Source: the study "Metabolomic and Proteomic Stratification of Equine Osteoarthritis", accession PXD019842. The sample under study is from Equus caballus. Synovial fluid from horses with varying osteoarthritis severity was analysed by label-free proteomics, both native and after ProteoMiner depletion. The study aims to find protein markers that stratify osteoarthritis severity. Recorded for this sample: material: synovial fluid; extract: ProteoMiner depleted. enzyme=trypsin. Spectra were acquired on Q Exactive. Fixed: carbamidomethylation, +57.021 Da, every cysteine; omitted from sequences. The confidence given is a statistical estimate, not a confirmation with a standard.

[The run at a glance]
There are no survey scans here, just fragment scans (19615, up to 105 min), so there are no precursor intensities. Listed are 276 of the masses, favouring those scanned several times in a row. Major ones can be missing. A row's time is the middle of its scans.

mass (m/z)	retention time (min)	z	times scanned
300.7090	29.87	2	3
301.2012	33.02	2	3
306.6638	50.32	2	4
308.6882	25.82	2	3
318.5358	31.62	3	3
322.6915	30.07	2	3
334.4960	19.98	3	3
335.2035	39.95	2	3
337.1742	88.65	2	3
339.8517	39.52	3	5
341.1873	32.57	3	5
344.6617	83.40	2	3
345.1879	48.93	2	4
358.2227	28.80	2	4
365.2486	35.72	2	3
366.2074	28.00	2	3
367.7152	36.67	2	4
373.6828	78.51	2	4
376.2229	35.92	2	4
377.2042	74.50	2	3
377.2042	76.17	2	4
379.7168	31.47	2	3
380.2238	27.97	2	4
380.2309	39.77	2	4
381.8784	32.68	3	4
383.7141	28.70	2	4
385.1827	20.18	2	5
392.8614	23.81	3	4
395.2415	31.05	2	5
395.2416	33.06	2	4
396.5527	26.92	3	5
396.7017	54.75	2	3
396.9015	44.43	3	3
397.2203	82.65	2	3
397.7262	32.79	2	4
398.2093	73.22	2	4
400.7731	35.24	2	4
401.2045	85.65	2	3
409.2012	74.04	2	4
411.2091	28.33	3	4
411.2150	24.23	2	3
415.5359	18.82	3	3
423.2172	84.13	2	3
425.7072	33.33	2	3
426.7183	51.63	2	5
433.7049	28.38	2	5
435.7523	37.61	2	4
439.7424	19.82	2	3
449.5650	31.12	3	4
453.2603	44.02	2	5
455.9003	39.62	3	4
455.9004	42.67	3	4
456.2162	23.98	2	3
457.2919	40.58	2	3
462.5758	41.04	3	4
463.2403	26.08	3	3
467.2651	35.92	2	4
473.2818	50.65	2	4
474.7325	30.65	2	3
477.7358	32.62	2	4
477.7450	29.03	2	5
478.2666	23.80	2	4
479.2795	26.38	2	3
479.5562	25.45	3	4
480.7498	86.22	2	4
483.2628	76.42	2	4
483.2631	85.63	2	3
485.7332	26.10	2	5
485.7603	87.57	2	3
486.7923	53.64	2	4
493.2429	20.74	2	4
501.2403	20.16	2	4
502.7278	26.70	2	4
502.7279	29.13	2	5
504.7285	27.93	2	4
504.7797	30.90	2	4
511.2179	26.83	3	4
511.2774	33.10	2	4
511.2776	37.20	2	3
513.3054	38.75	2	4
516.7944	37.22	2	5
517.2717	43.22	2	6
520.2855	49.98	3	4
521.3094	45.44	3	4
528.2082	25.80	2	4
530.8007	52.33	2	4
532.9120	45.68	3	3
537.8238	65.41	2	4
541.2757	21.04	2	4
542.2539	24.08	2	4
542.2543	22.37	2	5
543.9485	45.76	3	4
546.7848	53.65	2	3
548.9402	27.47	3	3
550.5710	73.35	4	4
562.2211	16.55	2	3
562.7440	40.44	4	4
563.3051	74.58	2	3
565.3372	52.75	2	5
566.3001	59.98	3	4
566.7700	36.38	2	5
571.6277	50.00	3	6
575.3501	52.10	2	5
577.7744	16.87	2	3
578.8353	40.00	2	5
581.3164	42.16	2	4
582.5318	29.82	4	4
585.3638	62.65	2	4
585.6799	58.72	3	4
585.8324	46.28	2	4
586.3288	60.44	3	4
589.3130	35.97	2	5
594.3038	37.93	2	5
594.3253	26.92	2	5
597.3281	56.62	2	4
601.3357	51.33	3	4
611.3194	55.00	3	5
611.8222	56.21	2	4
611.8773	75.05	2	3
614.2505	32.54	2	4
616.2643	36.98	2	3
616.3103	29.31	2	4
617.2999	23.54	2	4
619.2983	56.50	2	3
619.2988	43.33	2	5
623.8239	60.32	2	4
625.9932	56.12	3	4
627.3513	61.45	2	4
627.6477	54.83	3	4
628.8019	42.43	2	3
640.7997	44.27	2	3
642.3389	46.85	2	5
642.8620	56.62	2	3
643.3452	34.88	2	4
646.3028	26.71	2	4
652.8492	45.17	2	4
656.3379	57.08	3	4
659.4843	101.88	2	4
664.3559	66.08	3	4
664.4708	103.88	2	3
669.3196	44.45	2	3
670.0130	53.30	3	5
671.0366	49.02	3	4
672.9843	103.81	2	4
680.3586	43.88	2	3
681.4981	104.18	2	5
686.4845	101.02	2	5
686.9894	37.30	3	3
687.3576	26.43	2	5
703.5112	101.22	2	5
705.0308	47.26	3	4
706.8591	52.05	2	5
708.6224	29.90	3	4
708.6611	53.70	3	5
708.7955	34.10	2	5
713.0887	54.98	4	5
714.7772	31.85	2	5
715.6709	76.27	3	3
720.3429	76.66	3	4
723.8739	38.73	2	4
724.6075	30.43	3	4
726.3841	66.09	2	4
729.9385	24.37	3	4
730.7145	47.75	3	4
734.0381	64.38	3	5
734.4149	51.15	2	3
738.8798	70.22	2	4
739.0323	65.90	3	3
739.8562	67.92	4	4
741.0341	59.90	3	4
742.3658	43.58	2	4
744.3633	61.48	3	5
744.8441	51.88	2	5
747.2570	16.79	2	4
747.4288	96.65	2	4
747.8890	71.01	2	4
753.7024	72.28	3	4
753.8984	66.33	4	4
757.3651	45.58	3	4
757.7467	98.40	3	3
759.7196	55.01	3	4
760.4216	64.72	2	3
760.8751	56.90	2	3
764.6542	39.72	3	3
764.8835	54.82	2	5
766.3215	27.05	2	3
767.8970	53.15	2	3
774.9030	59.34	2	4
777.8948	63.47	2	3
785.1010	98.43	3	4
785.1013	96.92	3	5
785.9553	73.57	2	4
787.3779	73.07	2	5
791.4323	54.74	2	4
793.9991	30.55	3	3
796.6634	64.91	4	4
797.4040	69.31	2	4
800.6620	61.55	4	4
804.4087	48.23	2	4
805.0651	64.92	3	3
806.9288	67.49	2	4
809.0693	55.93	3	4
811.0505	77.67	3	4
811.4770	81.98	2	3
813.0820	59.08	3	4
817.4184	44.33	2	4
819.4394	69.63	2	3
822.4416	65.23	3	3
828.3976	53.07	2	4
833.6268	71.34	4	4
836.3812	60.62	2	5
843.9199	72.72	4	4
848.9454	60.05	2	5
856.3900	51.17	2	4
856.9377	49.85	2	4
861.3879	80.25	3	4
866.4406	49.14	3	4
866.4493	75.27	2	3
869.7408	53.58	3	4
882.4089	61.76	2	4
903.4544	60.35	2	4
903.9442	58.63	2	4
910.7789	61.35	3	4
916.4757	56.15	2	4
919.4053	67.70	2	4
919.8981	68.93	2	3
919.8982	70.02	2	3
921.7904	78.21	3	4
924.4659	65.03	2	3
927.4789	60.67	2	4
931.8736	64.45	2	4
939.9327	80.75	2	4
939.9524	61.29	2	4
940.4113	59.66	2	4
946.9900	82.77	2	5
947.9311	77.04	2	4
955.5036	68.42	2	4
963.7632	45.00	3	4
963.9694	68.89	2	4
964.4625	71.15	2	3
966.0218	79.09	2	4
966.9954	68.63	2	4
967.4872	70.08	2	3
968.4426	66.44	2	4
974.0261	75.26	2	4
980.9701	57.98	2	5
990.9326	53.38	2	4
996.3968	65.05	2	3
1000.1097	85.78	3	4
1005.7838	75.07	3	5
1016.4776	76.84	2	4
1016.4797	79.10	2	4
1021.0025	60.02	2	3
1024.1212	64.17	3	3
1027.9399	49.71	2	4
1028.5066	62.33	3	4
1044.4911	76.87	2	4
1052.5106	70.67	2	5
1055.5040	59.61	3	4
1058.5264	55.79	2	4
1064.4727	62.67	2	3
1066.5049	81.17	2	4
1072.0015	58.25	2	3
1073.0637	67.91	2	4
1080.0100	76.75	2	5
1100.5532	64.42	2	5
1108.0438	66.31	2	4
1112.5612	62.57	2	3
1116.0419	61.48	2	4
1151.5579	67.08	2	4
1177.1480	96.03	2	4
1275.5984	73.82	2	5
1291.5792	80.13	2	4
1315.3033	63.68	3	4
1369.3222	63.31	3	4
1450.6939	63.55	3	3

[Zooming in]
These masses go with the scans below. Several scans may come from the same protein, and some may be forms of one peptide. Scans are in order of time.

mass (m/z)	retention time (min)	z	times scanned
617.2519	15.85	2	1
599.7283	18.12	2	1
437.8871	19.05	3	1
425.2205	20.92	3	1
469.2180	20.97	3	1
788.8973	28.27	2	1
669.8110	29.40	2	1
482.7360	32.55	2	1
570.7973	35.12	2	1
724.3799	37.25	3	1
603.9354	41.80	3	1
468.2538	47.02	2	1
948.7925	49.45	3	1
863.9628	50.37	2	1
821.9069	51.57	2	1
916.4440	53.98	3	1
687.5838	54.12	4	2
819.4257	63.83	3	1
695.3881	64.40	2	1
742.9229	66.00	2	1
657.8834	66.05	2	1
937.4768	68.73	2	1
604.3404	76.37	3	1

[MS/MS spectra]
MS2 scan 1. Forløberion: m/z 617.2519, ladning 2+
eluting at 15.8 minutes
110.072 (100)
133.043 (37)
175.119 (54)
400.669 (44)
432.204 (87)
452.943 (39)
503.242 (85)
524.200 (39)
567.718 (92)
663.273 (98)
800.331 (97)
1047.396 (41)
Peak annotations: 110.07: immonium H, 133.04: immonium C(cam), 175.12: y1, 400.67: y6 2+, 432.20: y3, 503.24: y4, 524.20: y8 2+, 567.72: y9 2+, 663.27: y5, 800.33: y6, 1047.40: y8
Peptide call: VSSCHCAPCR (0.99)
Source protein: Complement component C8 beta chain (C8B, A0A3Q2LBD1)

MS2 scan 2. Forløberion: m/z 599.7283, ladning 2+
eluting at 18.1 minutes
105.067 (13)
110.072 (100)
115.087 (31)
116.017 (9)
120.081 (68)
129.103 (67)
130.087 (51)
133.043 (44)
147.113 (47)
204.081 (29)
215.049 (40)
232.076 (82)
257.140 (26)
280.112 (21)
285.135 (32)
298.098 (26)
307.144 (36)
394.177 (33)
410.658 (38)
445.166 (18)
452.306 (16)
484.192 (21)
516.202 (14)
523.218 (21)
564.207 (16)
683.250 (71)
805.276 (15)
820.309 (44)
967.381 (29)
Peak annotations: 110.07: immonium H, 120.08: immonium F, 129.10: y1-H2O, 130.09: y1-NH3, 133.04: immonium C(cam), 147.11: y1, 204.08: a2, 232.08: b2, 257.14: FH-CO internal, 285.14: FH internal, 298.10: HC internal, 307.14: y2, 394.18: y3, 410.66: y6 2+, 445.17: CFH internal, 484.19: y7 2+, 516.20: b4, 523.22: y4, 564.21: y8 2+, 683.25: y5, 805.28: b6, 820.31: y6, 967.38: y7
Peptide call: ACFHCESCK (0.99)
Source protein: LIM and SH3 domain protein 1 (LASP1, A0A3Q2HWA0)

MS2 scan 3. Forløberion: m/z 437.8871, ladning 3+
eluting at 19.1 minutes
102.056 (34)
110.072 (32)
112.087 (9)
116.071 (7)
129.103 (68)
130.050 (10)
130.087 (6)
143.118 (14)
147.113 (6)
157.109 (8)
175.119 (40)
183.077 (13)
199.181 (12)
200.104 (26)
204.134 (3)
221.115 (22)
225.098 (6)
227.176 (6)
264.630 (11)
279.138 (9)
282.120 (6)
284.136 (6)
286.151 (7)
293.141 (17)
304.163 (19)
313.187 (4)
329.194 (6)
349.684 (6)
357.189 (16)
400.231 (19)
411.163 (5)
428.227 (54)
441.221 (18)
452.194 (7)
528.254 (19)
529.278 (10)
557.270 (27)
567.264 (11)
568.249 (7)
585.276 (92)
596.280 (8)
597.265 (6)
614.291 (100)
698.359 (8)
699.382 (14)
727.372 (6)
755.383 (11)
Peak annotations: 102.06: immonium E, 110.07: immonium H, 112.09: immonium R-NH3, 157.11: y1-H2O, 175.12: y1, 221.12: y3 2+, 225.10: SH internal, 264.63: y4 2+, 279.14: b5 2+, 282.12: GSH internal, 284.14: y5-H2O 2+, 286.15: b2, 293.14: y5 2+, 304.16: y2, 329.19: a3, 349.68: y6 2+, 357.19: b3, 400.23: a4, 411.16: GSHE internal, 428.23: b4, 441.22: y3, 528.25: y4, 529.28: a5, 557.27: b5, 567.26: y5-H2O, 568.25: y5-NH3, 585.28: y5, 596.28: b6-H2O, 597.27: b6-NH3, 614.29: b6, 698.36: y6, 699.38: a7, 727.37: b7, 755.38: y7
Peptide call: REAAEGLGSHER (0.99)
Source protein: Calpain-2 catalytic subunit (CAPN2, F6PGW8)

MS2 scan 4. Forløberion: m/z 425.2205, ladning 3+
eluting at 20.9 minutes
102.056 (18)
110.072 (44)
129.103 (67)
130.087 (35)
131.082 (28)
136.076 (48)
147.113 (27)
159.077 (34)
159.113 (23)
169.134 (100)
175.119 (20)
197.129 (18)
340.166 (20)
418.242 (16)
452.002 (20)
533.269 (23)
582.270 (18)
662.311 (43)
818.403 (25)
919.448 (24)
Peak annotations: 102.06: immonium E, 129.10: y1-H2O, 130.09: y1-NH3, 131.08: SA-CO internal, 147.11: y1, 159.08: SA internal, 169.13: a2, 197.13: b2, 418.24: y3, 533.27: y4, 662.31: y5, 818.40: y7, 919.45: y8
Peptide call: PVSATGVEDRDK (0.99)
Source protein: Bifunctional glutamate/proline--tRNA ligase (EPRS1, A0A3Q2LSB2)

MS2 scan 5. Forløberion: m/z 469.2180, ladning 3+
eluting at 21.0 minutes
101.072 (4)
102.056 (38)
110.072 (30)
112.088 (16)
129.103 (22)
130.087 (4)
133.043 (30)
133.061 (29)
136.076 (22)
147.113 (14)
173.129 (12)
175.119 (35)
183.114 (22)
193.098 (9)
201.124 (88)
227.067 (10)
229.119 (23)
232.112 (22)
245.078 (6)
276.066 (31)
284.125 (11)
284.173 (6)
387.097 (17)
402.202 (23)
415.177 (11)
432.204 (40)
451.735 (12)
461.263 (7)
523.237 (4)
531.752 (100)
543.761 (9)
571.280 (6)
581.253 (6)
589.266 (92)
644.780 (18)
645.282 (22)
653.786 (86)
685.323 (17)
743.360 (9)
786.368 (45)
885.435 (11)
Peak annotations: 102.06: immonium E, 112.09: immonium R-NH3, 133.04: immonium C(cam), 175.12: y1, 201.12: a2, 227.07: ED-H2O internal, 229.12: b2, 245.08: ED internal, 276.07: DC internal, 402.20: y6 2+, 415.18: y3-NH3, 432.20: y3, 451.74: y7 2+, 523.24: y8-NH3 2+, 531.75: y8 2+, 571.28: y4-NH3, 589.27: y9 2+, 644.78: y10-H2O 2+, 645.28: y10-H2O 2+ isotope, 653.79: y10 2+, 685.32: y5-NH3, 786.37: y6-NH3, 885.44: y7-NH3
Peptide call: VEDCVTNRPCR (0.99)
Source protein: Complement component C8 beta chain (C8B, A0A3Q2LBD1)

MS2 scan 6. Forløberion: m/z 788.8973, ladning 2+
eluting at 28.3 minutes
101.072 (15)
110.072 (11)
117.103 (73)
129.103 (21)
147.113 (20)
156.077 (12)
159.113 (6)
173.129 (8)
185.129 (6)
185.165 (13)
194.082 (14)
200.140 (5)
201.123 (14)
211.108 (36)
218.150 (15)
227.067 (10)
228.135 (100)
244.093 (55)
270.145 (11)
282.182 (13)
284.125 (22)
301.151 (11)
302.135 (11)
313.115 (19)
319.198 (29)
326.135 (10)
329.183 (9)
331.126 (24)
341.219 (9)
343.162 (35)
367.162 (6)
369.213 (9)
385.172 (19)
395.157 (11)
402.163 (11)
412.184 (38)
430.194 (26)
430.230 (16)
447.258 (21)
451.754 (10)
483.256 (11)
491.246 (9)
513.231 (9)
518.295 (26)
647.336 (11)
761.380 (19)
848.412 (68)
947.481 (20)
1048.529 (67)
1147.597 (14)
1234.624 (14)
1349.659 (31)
Peak annotations: 101.07: immonium Q, 129.10: y1-H2O, 147.11: y1, 200.14: a2, 201.12: y2-NH3, 211.11: b2-NH3, 218.15: y2, 228.14: b2, 244.09: QD internal, 284.13: DSV-H2O internal, 301.15: VSN internal, 302.14: DSV internal, 313.12: QDS-H2O internal, 319.20: y3, 326.14: b3-NH3, 331.13: QDS internal, 343.16: b3, 402.16: SNEA internal, 412.18: b4-H2O, 430.19: b4, 430.23: y4-NH3, 447.26: y4, 518.30: y5, 647.34: y6, 761.38: y7, 848.41: y8, 947.48: y9, 1048.53: y10, 1147.60: y11, 1234.62: y12, 1349.66: y13
Peptide call: VQDSVTVSNEAQTAK (0.99)
Source protein: F-actin-capping protein subunit alpha (CAPZA1, F6WWW7)

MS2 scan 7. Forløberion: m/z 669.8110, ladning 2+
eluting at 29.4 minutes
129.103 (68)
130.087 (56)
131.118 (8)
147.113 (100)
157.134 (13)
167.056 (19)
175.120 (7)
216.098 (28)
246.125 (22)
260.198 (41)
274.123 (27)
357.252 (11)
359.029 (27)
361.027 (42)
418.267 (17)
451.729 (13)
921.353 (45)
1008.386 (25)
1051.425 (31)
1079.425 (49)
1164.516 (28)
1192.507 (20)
Peak annotations: 129.10: y1-H2O, 130.09: y1-NH3, 147.11: y1, 246.13: a2, 260.20: y2, 274.12: b2, 418.27: y4, 921.35: b7, 1008.39: b8, 1051.43: a9, 1079.43: b9, 1164.52: a10, 1192.51: b10
Peptide call: SWRESCDSALK (0.99)
Source protein: F-actin-capping protein subunit alpha (CAPZA1, F6WWW7)

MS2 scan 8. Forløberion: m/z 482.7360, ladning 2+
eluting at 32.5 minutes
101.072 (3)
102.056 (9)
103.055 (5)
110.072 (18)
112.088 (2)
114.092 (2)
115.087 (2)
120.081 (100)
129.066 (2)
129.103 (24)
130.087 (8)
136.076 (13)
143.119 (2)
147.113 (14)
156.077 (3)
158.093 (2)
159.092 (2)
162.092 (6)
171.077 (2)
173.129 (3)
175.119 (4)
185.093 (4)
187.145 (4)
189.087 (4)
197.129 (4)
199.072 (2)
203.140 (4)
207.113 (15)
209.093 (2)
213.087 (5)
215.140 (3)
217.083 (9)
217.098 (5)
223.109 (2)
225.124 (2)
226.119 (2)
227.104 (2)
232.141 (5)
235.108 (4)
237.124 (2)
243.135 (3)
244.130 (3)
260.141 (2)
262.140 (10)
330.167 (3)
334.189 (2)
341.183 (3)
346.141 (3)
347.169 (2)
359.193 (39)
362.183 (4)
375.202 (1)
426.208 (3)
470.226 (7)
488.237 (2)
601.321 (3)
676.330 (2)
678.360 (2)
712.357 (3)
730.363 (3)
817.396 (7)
Peak annotations: 102.06: immonium E, 120.08: immonium F, 129.10: y1-H2O, 130.09: y1-NH3, 147.11: y1, 185.09: PD-CO internal, 189.09: SE-CO internal, 199.07: SE-H2O internal, 207.11: a2, 209.09: EP-H2O internal, 213.09: PD internal, 215.14: EL-CO internal, 217.08: SE internal, 217.10: b2-H2O, 225.12: EL-H2O internal, 227.10: EP internal, 235.11: b2, 243.14: EL internal, 244.13: y2-H2O, 262.14: y2, 330.17: SEL internal, 341.18: y3-H2O, 346.14: b3-H2O, 359.19: y3, 470.23: y4-H2O, 488.24: y4, 601.32: y5, 712.36: y6-H2O, 730.36: y6, 817.40: y7
Peptide call: FSELEPDK (0.99)
Source protein: Alpha-1,4 glucan phosphorylase (PYGL, A0A9L0TSV9)

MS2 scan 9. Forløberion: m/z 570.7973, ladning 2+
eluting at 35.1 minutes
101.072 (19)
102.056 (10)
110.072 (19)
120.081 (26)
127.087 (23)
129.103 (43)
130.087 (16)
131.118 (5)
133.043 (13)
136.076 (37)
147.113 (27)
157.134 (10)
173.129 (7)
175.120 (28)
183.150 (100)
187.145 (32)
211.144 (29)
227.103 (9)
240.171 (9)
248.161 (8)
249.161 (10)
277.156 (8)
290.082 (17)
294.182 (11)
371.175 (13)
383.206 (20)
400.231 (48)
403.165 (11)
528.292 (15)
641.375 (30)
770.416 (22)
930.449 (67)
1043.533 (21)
Peak annotations: 101.07: immonium Q, 102.06: immonium E, 133.04: immonium C(cam), 175.12: y1, 183.15: a2, 211.14: b2, 290.08: CE internal, 371.18: b3, 383.21: y4-NH3, 400.23: y4, 403.17: LCE internal, 528.29: y5, 641.38: y6, 770.42: y7, 930.45: y8, 1043.53: y9
Peptide call: PLCELQPGAR (0.99)
Source protein: Bifunctional glutamate/proline--tRNA ligase (EPRS1, A0A3Q2LSB2)

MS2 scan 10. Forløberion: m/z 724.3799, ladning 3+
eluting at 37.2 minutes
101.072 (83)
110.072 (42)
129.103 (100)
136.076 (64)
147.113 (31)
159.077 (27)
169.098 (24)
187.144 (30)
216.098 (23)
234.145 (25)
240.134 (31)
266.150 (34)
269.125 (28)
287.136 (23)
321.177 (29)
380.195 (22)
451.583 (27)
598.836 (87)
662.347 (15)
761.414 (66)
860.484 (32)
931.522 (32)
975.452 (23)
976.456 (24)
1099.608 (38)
Peak annotations: 101.07: immonium Q, 129.10: y1-H2O, 136.08: immonium Y, 147.11: y1, 159.08: b2, 169.10: PA internal, 234.15: y2, 240.13: PAA internal, 266.15: PPA internal, 269.13: b3-H2O, 287.14: b3, 321.18: y3, 380.20: NPPA internal, 598.84: y12 2+, 662.35: y6, 761.41: y7, 860.48: y8, 931.52: y9, 975.45: b9, 976.46: b9 isotope, 1099.61: y11
Peptide call: TGQEYKPGNPPAAVVQNVSSK (0.99)
Source protein: Bifunctional glutamate/proline--tRNA ligase (EPRS1, A0A3Q2LSB2)

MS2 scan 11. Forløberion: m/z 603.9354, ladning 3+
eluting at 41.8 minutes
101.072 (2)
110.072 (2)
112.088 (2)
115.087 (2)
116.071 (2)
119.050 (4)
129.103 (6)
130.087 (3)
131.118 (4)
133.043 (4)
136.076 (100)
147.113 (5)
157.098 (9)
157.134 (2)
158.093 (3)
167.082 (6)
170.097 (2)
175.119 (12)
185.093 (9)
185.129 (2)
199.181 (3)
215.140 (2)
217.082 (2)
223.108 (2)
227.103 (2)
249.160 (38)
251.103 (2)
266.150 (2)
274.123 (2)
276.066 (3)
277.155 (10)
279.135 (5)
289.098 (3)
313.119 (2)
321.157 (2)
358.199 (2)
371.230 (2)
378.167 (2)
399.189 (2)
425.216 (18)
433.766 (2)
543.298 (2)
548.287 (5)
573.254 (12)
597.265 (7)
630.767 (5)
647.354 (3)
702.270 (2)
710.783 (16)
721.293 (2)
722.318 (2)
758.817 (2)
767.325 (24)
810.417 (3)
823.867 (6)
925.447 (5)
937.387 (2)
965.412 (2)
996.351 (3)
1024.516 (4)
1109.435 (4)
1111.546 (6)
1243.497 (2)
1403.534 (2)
Peak annotations: 112.09: immonium R-NH3, 133.04: immonium C(cam), 136.08: immonium Y, 158.09: y1-NH3, 175.12: y1, 223.11: SY-CO internal, 249.16: a2, 251.10: SY internal, 274.12: LC internal, 276.07: CD internal, 277.16: b2, 321.16: y2-NH3, 425.22: y3, 573.25: y9 2+, 597.27: y5, 630.77: y10 2+, 702.27: y11-NH3 2+, 710.78: y11 2+, 758.82: y12-NH3 2+, 767.33: y12 2+, 823.87: y13 2+, 965.41: y8-NH3, 1243.50: y10-NH3, 1403.53: y11-NH3
Peptide call: YLLCDYNRDGDSYR (0.99)
Source protein: F-actin-capping protein subunit beta (CAPZB, A0A9L0S1R2)

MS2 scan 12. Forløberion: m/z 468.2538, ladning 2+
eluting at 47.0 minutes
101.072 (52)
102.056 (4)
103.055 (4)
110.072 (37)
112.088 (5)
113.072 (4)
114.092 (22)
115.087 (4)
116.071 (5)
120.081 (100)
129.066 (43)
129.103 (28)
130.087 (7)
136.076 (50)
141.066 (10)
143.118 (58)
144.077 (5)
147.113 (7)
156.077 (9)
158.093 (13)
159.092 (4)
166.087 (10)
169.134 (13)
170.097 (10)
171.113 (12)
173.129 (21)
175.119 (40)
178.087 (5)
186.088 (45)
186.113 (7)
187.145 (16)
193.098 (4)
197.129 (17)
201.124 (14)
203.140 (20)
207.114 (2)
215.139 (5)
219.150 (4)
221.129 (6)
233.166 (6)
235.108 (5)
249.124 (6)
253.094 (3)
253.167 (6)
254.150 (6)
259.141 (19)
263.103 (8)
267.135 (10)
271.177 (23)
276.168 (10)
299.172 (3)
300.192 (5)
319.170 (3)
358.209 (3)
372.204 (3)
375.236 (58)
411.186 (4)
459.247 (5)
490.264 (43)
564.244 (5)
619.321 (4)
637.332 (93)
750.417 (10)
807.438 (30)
Peak annotations: 101.07: a2, 112.09: immonium R-NH3, 120.08: immonium F, 129.07: b2, 143.12: GL-CO internal, 158.09: a3, 171.11: GL internal, 173.13: VT-CO internal, 175.12: y1, 186.09: b3, 201.12: VT internal, 235.11: FD-CO internal, 259.14: y2-NH3, 263.10: FD internal, 271.18: a4, 276.17: y2, 299.17: b4, 319.17: y5 2+, 358.21: y3-NH3, 375.24: y3, 459.25: p-H2O 2+, 490.26: y4, 619.32: y5-H2O, 637.33: y5, 750.42: y6, 807.44: y7
Peptide call: GAGLFDVTR (0.99)
Source protein: Tripeptidyl-peptidase 1 (TPP1, F6TJX5)

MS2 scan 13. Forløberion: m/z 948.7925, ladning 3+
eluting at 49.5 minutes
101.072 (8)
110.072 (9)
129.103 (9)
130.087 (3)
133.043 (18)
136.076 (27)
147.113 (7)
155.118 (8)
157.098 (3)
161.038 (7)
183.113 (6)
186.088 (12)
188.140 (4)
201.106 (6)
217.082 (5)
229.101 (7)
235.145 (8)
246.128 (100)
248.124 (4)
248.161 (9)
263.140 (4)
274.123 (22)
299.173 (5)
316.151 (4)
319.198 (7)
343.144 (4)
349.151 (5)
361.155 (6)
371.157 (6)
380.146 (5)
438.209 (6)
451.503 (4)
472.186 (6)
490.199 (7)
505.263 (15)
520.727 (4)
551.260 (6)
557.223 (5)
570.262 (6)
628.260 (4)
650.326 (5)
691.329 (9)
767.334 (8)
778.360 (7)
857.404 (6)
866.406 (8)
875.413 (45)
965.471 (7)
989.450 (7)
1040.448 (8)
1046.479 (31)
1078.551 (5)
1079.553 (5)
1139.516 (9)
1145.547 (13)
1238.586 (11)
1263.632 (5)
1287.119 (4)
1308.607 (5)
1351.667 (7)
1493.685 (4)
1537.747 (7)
Peak annotations: 101.07: immonium Q, 110.07: immonium H, 129.10: y1-H2O, 130.09: y1-NH3, 133.04: a1, 136.08: immonium Y, 147.11: y1, 157.10: VG internal, 186.09: GQ internal, 217.08: SE internal, 235.15: YV-CO internal, 246.13: a2, 248.16: y2, 263.14: YV internal, 274.12: b2, 299.17: VQA internal, 316.15: SEV internal, 319.20: y3, 343.14: b3-H2O, 349.15: GQY internal, 361.16: b3, 371.16: PSGE internal, 438.21: y9 2+, 472.19: b4-H2O, 490.20: b4, 505.26: y5, 520.73: b9 2+, 557.22: PSGEGE internal, 570.26: b10 2+, 691.33: y7, 778.36: y8, 857.40: y9-H2O, 875.41: y9, 989.45: y10, 1040.45: b9, 1046.48: y11, 1139.52: b10, 1145.55: y12, 1238.59: b11, 1308.61: y13, 1351.67: b12, 1493.69: y15
Peptide call: CISEVQADHVVLGQYVGNPSGEGEATK (0.99)
Source protein: Glucose-6-phosphate 1-dehydrogenase (G6PD, F7DMG5)

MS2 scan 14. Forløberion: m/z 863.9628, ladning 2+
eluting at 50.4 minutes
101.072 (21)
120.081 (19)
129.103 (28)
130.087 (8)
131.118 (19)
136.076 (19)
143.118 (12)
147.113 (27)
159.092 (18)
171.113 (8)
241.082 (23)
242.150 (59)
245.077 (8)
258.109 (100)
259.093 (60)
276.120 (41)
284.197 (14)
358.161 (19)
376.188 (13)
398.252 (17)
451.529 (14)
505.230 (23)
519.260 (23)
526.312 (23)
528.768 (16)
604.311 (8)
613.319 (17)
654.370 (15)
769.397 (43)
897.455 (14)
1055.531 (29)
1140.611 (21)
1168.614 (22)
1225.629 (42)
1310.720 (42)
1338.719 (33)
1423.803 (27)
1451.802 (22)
Peak annotations: 101.07: immonium Q, 143.12: AV-CO internal, 171.11: AV internal, 242.15: LQ internal, 258.11: y2-H2O, 259.09: y2-NH3, 276.12: y2, 284.20: LGL internal, 398.25: b4, 519.26: b10-H2O 2+, 526.31: b5, 604.31: b12-H2O 2+, 613.32: b12 2+, 654.37: b6, 769.40: b7, 897.46: b8, 1055.53: b10, 1140.61: a11, 1168.61: b11, 1225.63: b12, 1310.72: a13, 1338.72: b13, 1423.80: a14, 1451.80: b14
Peptide call: RAAVQQDQTGLGLLQE (0.99)
Source protein: Jupiter microtubule associated homolog 1 (NT5C, F7A8Z1)

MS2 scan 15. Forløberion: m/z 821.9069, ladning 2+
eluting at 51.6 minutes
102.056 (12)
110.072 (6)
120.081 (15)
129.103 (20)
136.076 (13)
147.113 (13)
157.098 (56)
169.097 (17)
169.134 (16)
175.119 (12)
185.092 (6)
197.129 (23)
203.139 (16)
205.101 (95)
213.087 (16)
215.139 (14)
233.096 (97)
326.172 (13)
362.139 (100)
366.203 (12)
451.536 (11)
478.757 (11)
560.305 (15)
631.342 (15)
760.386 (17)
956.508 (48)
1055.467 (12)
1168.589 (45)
Peak annotations: 102.06: immonium E, 129.10: y1-H2O, 147.11: y1, 169.13: PV-CO internal, 185.09: PD-CO internal, 197.13: PV internal, 205.10: a2, 213.09: PD internal, 233.10: b2, 326.17: IPD internal, 362.14: b3, 478.76: y9 2+, 560.31: y5, 631.34: y6, 760.39: y7, 956.51: y9, 1168.59: y11
Peptide call: TMEIPDPVEAGQEVK (0.99)
Source protein: Protein-glutamine gamma-glutamyltransferase 2 (TGM2, A0A9L0SSX2)

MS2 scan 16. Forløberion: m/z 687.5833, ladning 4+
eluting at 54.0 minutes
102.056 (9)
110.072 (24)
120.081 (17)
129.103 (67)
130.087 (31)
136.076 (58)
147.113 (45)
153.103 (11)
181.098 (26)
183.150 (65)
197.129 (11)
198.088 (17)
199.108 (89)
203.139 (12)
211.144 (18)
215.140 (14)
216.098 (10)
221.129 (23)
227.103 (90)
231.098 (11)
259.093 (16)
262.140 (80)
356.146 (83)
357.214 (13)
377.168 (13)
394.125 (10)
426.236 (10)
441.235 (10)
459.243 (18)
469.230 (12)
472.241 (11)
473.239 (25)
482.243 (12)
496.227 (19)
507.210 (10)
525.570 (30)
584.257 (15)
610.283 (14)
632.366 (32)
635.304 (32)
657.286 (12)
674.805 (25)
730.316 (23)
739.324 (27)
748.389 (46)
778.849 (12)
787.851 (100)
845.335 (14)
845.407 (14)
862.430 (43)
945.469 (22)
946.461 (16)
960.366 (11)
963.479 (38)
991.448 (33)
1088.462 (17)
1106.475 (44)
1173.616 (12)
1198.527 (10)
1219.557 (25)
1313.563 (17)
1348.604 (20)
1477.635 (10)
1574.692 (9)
Peak annotations: 102.06: immonium E, 129.10: y1-H2O, 130.09: y1-NH3, 136.08: immonium Y, 147.11: y1, 181.10: TP-H2O internal, 183.15: PL-CO internal, 198.09: NT-H2O internal, 199.11: TP internal, 211.14: PL internal, 216.10: NT internal, 227.10: PE internal, 231.10: EE-CO internal, 259.09: EE internal, 262.14: y2, 356.15: PEE internal, 357.21: b3, 377.17: y3, 394.13: DDY internal, 426.24: LNTP internal, 469.23: LPEE internal, 472.24: b4, 473.24: b8-H2O 2+, 482.24: b8 2+, 496.23: y9 2+, 507.21: LDDY internal, 525.57: y14 3+, 584.26: PEEID internal, 610.28: y11 2+, 635.30: b5, 674.81: y12 2+, 730.32: y13-H2O 2+, 739.32: y13 2+, 748.39: b6, 778.85: y14-H2O 2+, 787.85: y14 2+, 845.41: b7-NH3, 862.43: b7, 945.47: b8-H2O, 946.46: b8-NH3, 963.48: b8, 991.45: y9, 1088.46: y10-H2O, 1106.48: y10, 1173.62: b10, 1219.56: y11, 1348.60: y12, 1477.64: y13, 1574.69: y14
Peptide call: KLDDYLNTPLPEEIDANTRGDDDK (0.99)
Source protein: Chloride intracellular channel protein (CLIC5, A0A3Q2I8W6)

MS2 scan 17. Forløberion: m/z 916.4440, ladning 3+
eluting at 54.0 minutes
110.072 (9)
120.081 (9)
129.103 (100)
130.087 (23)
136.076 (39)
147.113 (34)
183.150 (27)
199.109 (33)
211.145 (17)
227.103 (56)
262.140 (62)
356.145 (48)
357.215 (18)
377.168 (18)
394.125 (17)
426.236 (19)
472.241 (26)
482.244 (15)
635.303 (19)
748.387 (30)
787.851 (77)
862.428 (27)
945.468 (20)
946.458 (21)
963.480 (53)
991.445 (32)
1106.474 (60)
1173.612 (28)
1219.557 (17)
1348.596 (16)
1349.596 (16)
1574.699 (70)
The same neutral mass as scan 16, in a different charge state and at about the same time. The peaks in common include that scan's y2, y3, y9, y10, y11, y12, y14 and y14 2+.
Peak annotations: 129.10: y1-H2O, 130.09: y1-NH3, 136.08: immonium Y, 147.11: y1, 183.15: PL-CO internal, 199.11: TP internal, 211.15: PL internal, 227.10: PE internal, 262.14: y2, 356.15: PEE internal, 357.22: b3, 377.17: y3, 394.13: DDY internal, 426.24: LNTP internal, 472.24: b4, 482.24: b8 2+, 635.30: b5, 748.39: b6, 787.85: y14 2+, 862.43: b7, 945.47: b8-H2O, 946.46: b8-NH3, 963.48: b8, 991.45: y9, 1106.47: y10, 1173.61: b10, 1219.56: y11, 1348.60: y12, 1349.60: y12 isotope, 1574.70: y14
Peptide call: KLDDYLNTPLPEEIDANTRGDDDK (0.99)
Source protein: Chloride intracellular channel protein (CLIC5, A0A3Q2I8W6)

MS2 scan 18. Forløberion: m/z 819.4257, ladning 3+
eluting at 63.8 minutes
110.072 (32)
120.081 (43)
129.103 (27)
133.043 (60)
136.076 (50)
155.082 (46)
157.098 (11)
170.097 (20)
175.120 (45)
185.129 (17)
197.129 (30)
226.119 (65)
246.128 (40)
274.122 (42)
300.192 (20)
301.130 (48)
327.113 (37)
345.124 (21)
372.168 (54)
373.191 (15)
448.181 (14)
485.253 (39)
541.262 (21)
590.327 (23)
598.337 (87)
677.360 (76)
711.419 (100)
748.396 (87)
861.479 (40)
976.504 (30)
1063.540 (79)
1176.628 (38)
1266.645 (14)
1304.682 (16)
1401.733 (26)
Peak annotations: 110.07: immonium H, 133.04: immonium C(cam), 136.08: immonium Y, 155.08: PG internal, 175.12: y1, 185.13: AL internal, 226.12: PGA internal, 301.13: b2, 327.11: PSC-H2O internal, 345.12: PSC internal, 372.17: b3, 485.25: b4, 541.26: PGALSD internal, 590.33: y6, 598.34: b5, 677.36: y7, 711.42: b6, 748.40: y8, 861.48: y9, 976.50: y10, 1063.54: y11, 1176.63: y12, 1304.68: y14, 1401.73: y15
Peptide call: YHALLIPSCPGALSDLASSGSLAR (0.99)
Source protein: Glutamine amidotransferase-like class 1 domain-containing protein 1 (GATD1, F7AIS8)

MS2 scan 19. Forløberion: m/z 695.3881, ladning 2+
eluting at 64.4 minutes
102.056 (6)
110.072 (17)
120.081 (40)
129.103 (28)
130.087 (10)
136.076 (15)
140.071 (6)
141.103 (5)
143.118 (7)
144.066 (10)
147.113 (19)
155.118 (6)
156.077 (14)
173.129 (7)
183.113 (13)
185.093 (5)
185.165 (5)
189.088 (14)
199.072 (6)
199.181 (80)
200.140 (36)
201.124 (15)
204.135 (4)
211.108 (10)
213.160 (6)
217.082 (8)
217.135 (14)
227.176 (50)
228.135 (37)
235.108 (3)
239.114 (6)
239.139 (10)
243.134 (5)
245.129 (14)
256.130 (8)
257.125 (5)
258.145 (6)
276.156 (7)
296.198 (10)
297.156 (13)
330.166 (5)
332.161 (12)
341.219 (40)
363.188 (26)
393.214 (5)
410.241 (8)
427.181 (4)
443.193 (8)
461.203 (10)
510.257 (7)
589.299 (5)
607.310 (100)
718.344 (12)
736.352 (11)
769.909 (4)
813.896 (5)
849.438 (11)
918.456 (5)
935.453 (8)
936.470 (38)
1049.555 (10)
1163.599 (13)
Peak annotations: 102.06: immonium E, 120.08: immonium F, 129.10: y1-H2O, 130.09: y1-NH3, 147.11: y1, 173.13: LS-CO internal, 183.11: LS-H2O internal, 189.09: SE-CO internal, 199.07: SE-H2O internal, 199.18: a2, 200.14: LN-CO internal, 201.12: LS internal, 217.08: SE internal, 217.14: PF-CO internal, 227.18: b2, 228.14: LN internal, 235.11: FS internal, 243.13: LE internal, 245.13: PF internal, 258.15: y2-H2O, 276.16: y2, 330.17: SLE internal, 332.16: PFS internal, 341.22: b3, 363.19: y3, 461.20: EPFS internal, 510.26: y4, 589.30: y5-H2O, 607.31: y5, 718.34: y6-H2O, 736.35: y6, 849.44: y7, 918.46: y8-H2O, 936.47: y8, 1049.56: y9, 1163.60: y10
Peptide call: LLNLSLEPFSEK (0.99)
Source protein: Protein-glutamine gamma-glutamyltransferase 2 (TGM2, A0A9L0SSX2)

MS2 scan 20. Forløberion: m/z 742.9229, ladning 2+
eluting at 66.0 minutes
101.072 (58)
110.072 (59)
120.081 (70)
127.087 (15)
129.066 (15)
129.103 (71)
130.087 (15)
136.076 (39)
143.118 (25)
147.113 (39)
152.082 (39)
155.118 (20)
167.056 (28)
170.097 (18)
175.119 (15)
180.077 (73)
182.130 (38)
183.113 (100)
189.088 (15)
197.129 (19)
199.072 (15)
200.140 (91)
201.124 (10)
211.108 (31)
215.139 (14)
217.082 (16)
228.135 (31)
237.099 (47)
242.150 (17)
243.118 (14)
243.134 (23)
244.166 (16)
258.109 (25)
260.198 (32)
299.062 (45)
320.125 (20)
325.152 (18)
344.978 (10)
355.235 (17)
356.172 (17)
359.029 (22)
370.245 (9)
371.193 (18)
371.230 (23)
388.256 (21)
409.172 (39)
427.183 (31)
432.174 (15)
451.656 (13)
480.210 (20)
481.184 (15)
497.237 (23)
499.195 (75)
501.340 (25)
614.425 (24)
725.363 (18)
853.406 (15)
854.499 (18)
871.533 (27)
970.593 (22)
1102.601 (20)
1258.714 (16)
Peak annotations: 101.07: a1, 129.10: y1-H2O, 130.09: y1-NH3, 147.11: y1, 200.14: a2, 211.11: b2-NH3, 228.14: b2, 260.20: y2, 325.15: b3-H2O, 355.24: LLQ internal, 370.25: y3-H2O, 371.19: QEL internal, 371.23: y3-NH3, 388.26: y3, 427.18: b4-NH3, 497.24: b5-H2O, 501.34: y4, 614.43: y5, 853.41: b8-H2O, 854.50: y7-NH3, 871.53: y7, 970.59: y8
Peptide call: QVDTAVQELLQLK (0.99)
Source protein: Bifunctional glutamate/proline--tRNA ligase (EPRS1, A0A3Q2LSB2)

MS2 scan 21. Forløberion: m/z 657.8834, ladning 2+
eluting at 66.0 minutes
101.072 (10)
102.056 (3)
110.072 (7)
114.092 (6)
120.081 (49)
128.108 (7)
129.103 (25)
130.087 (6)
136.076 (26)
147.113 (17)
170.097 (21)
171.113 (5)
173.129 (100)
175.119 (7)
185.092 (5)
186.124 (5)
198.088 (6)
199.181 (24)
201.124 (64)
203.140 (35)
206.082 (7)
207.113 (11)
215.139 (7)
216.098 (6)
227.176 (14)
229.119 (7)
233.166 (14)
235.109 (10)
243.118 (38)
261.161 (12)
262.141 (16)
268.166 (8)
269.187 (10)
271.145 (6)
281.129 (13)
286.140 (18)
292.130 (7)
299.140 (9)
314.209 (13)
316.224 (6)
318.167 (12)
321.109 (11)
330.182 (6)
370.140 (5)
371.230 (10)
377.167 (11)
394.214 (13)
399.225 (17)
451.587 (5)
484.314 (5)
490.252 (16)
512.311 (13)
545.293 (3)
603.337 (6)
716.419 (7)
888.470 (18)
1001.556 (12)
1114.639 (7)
Peak annotations: 129.10: y1-H2O, 130.09: y1-NH3, 147.11: y1, 173.13: a2, 201.12: b2, 262.14: y2, 286.14: LGD internal, 314.21: b3, 377.17: y3, 399.23: ILGD internal, 484.31: b5, 490.25: y4, 603.34: y5, 716.42: y6, 888.47: y8, 1001.56: y9, 1114.64: y10
Peptide call: TVILGDLLIDDK (0.99)
Source protein: Jupiter microtubule associated homolog 1 (NT5C, F7A8Z1)

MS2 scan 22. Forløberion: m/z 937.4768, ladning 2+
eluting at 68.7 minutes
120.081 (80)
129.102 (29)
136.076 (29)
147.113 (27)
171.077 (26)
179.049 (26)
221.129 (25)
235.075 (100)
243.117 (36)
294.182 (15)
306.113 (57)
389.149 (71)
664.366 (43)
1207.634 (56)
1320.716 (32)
Peak annotations: 120.08: immonium F, 129.10: y1-H2O, 147.11: y1, 171.08: b2-CH4SO, 235.08: b2, 294.18: y2, 306.11: b3, 389.15: b4-H2O, 664.37: y5, 1207.63: y11, 1320.72: y12
Peptide call: M[Oxidation]SATFIGNSTAIQELFK (0.85)
Source protein: a variant or close relative of Tubulin beta chain (TUBB, A0A3Q2HLJ4)

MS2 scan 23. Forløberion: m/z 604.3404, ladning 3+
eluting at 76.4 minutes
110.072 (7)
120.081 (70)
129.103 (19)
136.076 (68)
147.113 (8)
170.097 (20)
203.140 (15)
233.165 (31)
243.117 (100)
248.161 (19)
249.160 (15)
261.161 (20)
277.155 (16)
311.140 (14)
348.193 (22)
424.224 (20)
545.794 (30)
Peak annotations: 120.08: immonium F, 129.10: y1-H2O, 136.08: immonium Y, 147.11: y1, 233.17: a2, 248.16: y2, 249.16: YL-CO internal, 261.16: b2, 277.16: YL internal, 311.14: FY internal, 348.19: YLA internal, 424.22: b3, 545.79: y10 2+
Peptide call: LFYLALPPSVYEAVTK (0.90)
Source protein: Glucose-6-phosphate 1-dehydrogenase (G6PD, F7DMG5)

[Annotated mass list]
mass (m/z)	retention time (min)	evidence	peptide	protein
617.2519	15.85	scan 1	VSSCHCAPCR	C8B
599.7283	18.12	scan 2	ACFHCESCK	LASP1
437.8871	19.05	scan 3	REAAEGLGSHER	CAPN2
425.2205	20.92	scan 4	PVSATGVEDRDK	EPRS1
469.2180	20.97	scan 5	VEDCVTNRPCR	C8B
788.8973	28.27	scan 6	VQDSVTVSNEAQTAK	CAPZA1
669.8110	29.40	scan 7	SWRESCDSALK	CAPZA1
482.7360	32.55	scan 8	FSELEPDK	PYGL
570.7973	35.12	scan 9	PLCELQPGAR	EPRS1
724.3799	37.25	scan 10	TGQEYKPGNPPAAVVQNVSSK	EPRS1
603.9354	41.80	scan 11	YLLCDYNRDGDSYR	CAPZB
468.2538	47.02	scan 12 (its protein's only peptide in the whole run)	GAGLFDVTR	TPP1 (rests on one peptide)
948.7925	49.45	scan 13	CISEVQADHVVLGQYVGNPSGEGEATK	G6PD
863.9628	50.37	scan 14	RAAVQQDQTGLGLLQE	NT5C
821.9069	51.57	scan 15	TMEIPDPVEAGQEVK	TGM2
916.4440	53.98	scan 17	KLDDYLNTPLPEEIDANTRGDDDK	CLIC5
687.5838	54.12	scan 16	KLDDYLNTPLPEEIDANTRGDDDK	CLIC5
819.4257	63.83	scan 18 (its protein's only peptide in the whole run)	YHALLIPSCPGALSDLASSGSLAR	GATD1 (rests on one peptide)
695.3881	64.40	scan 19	LLNLSLEPFSEK	TGM2
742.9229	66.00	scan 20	QVDTAVQELLQLK	EPRS1
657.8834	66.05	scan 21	TVILGDLLIDDK	NT5C
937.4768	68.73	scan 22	M[Oxidation]SATFIGNSTAIQELFK	a variant or close relative of TUBB
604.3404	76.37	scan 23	LFYLALPPSVYEAVTK	G6PD

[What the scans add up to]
- Scans 1 and 5: 2 peptides of Complement component C8 beta chain (C8B, A0A3Q2LBD1). These scans cover residues 107-117 and 500-509 of its 590 residues.
- Scans 4, 9, 10 and 20: 4 peptides of Bifunctional glutamate/proline--tRNA ligase (EPRS1, A0A3Q2LSB2). These scans cover residues 802-822, 934-946, 959-970 and 1492-1501 of its 1519 residues.
- Scans 6 and 7: 2 peptides of F-actin-capping protein subunit alpha (CAPZA1, F6WWW7). These scans cover residues 121-131 and 214-228 of its 288 residues.
- Scans 13 and 23: 2 peptides of Glucose-6-phosphate 1-dehydrogenase (G6PD, F7DMG5). These scans cover residues 177-192 and 334-360 of its 555 residues.
- Scans 14 and 21: 2 peptides of Jupiter microtubule associated homolog 1 (NT5C, F7A8Z1). These scans cover residues 259-270 and 319-334 of its 334 residues.
- Scans 15 and 19: 2 peptides of Protein-glutamine gamma-glutamyltransferase 2 (TGM2, A0A9L0SSX2). These scans cover residues 448-459 and 554-568 of its 606 residues.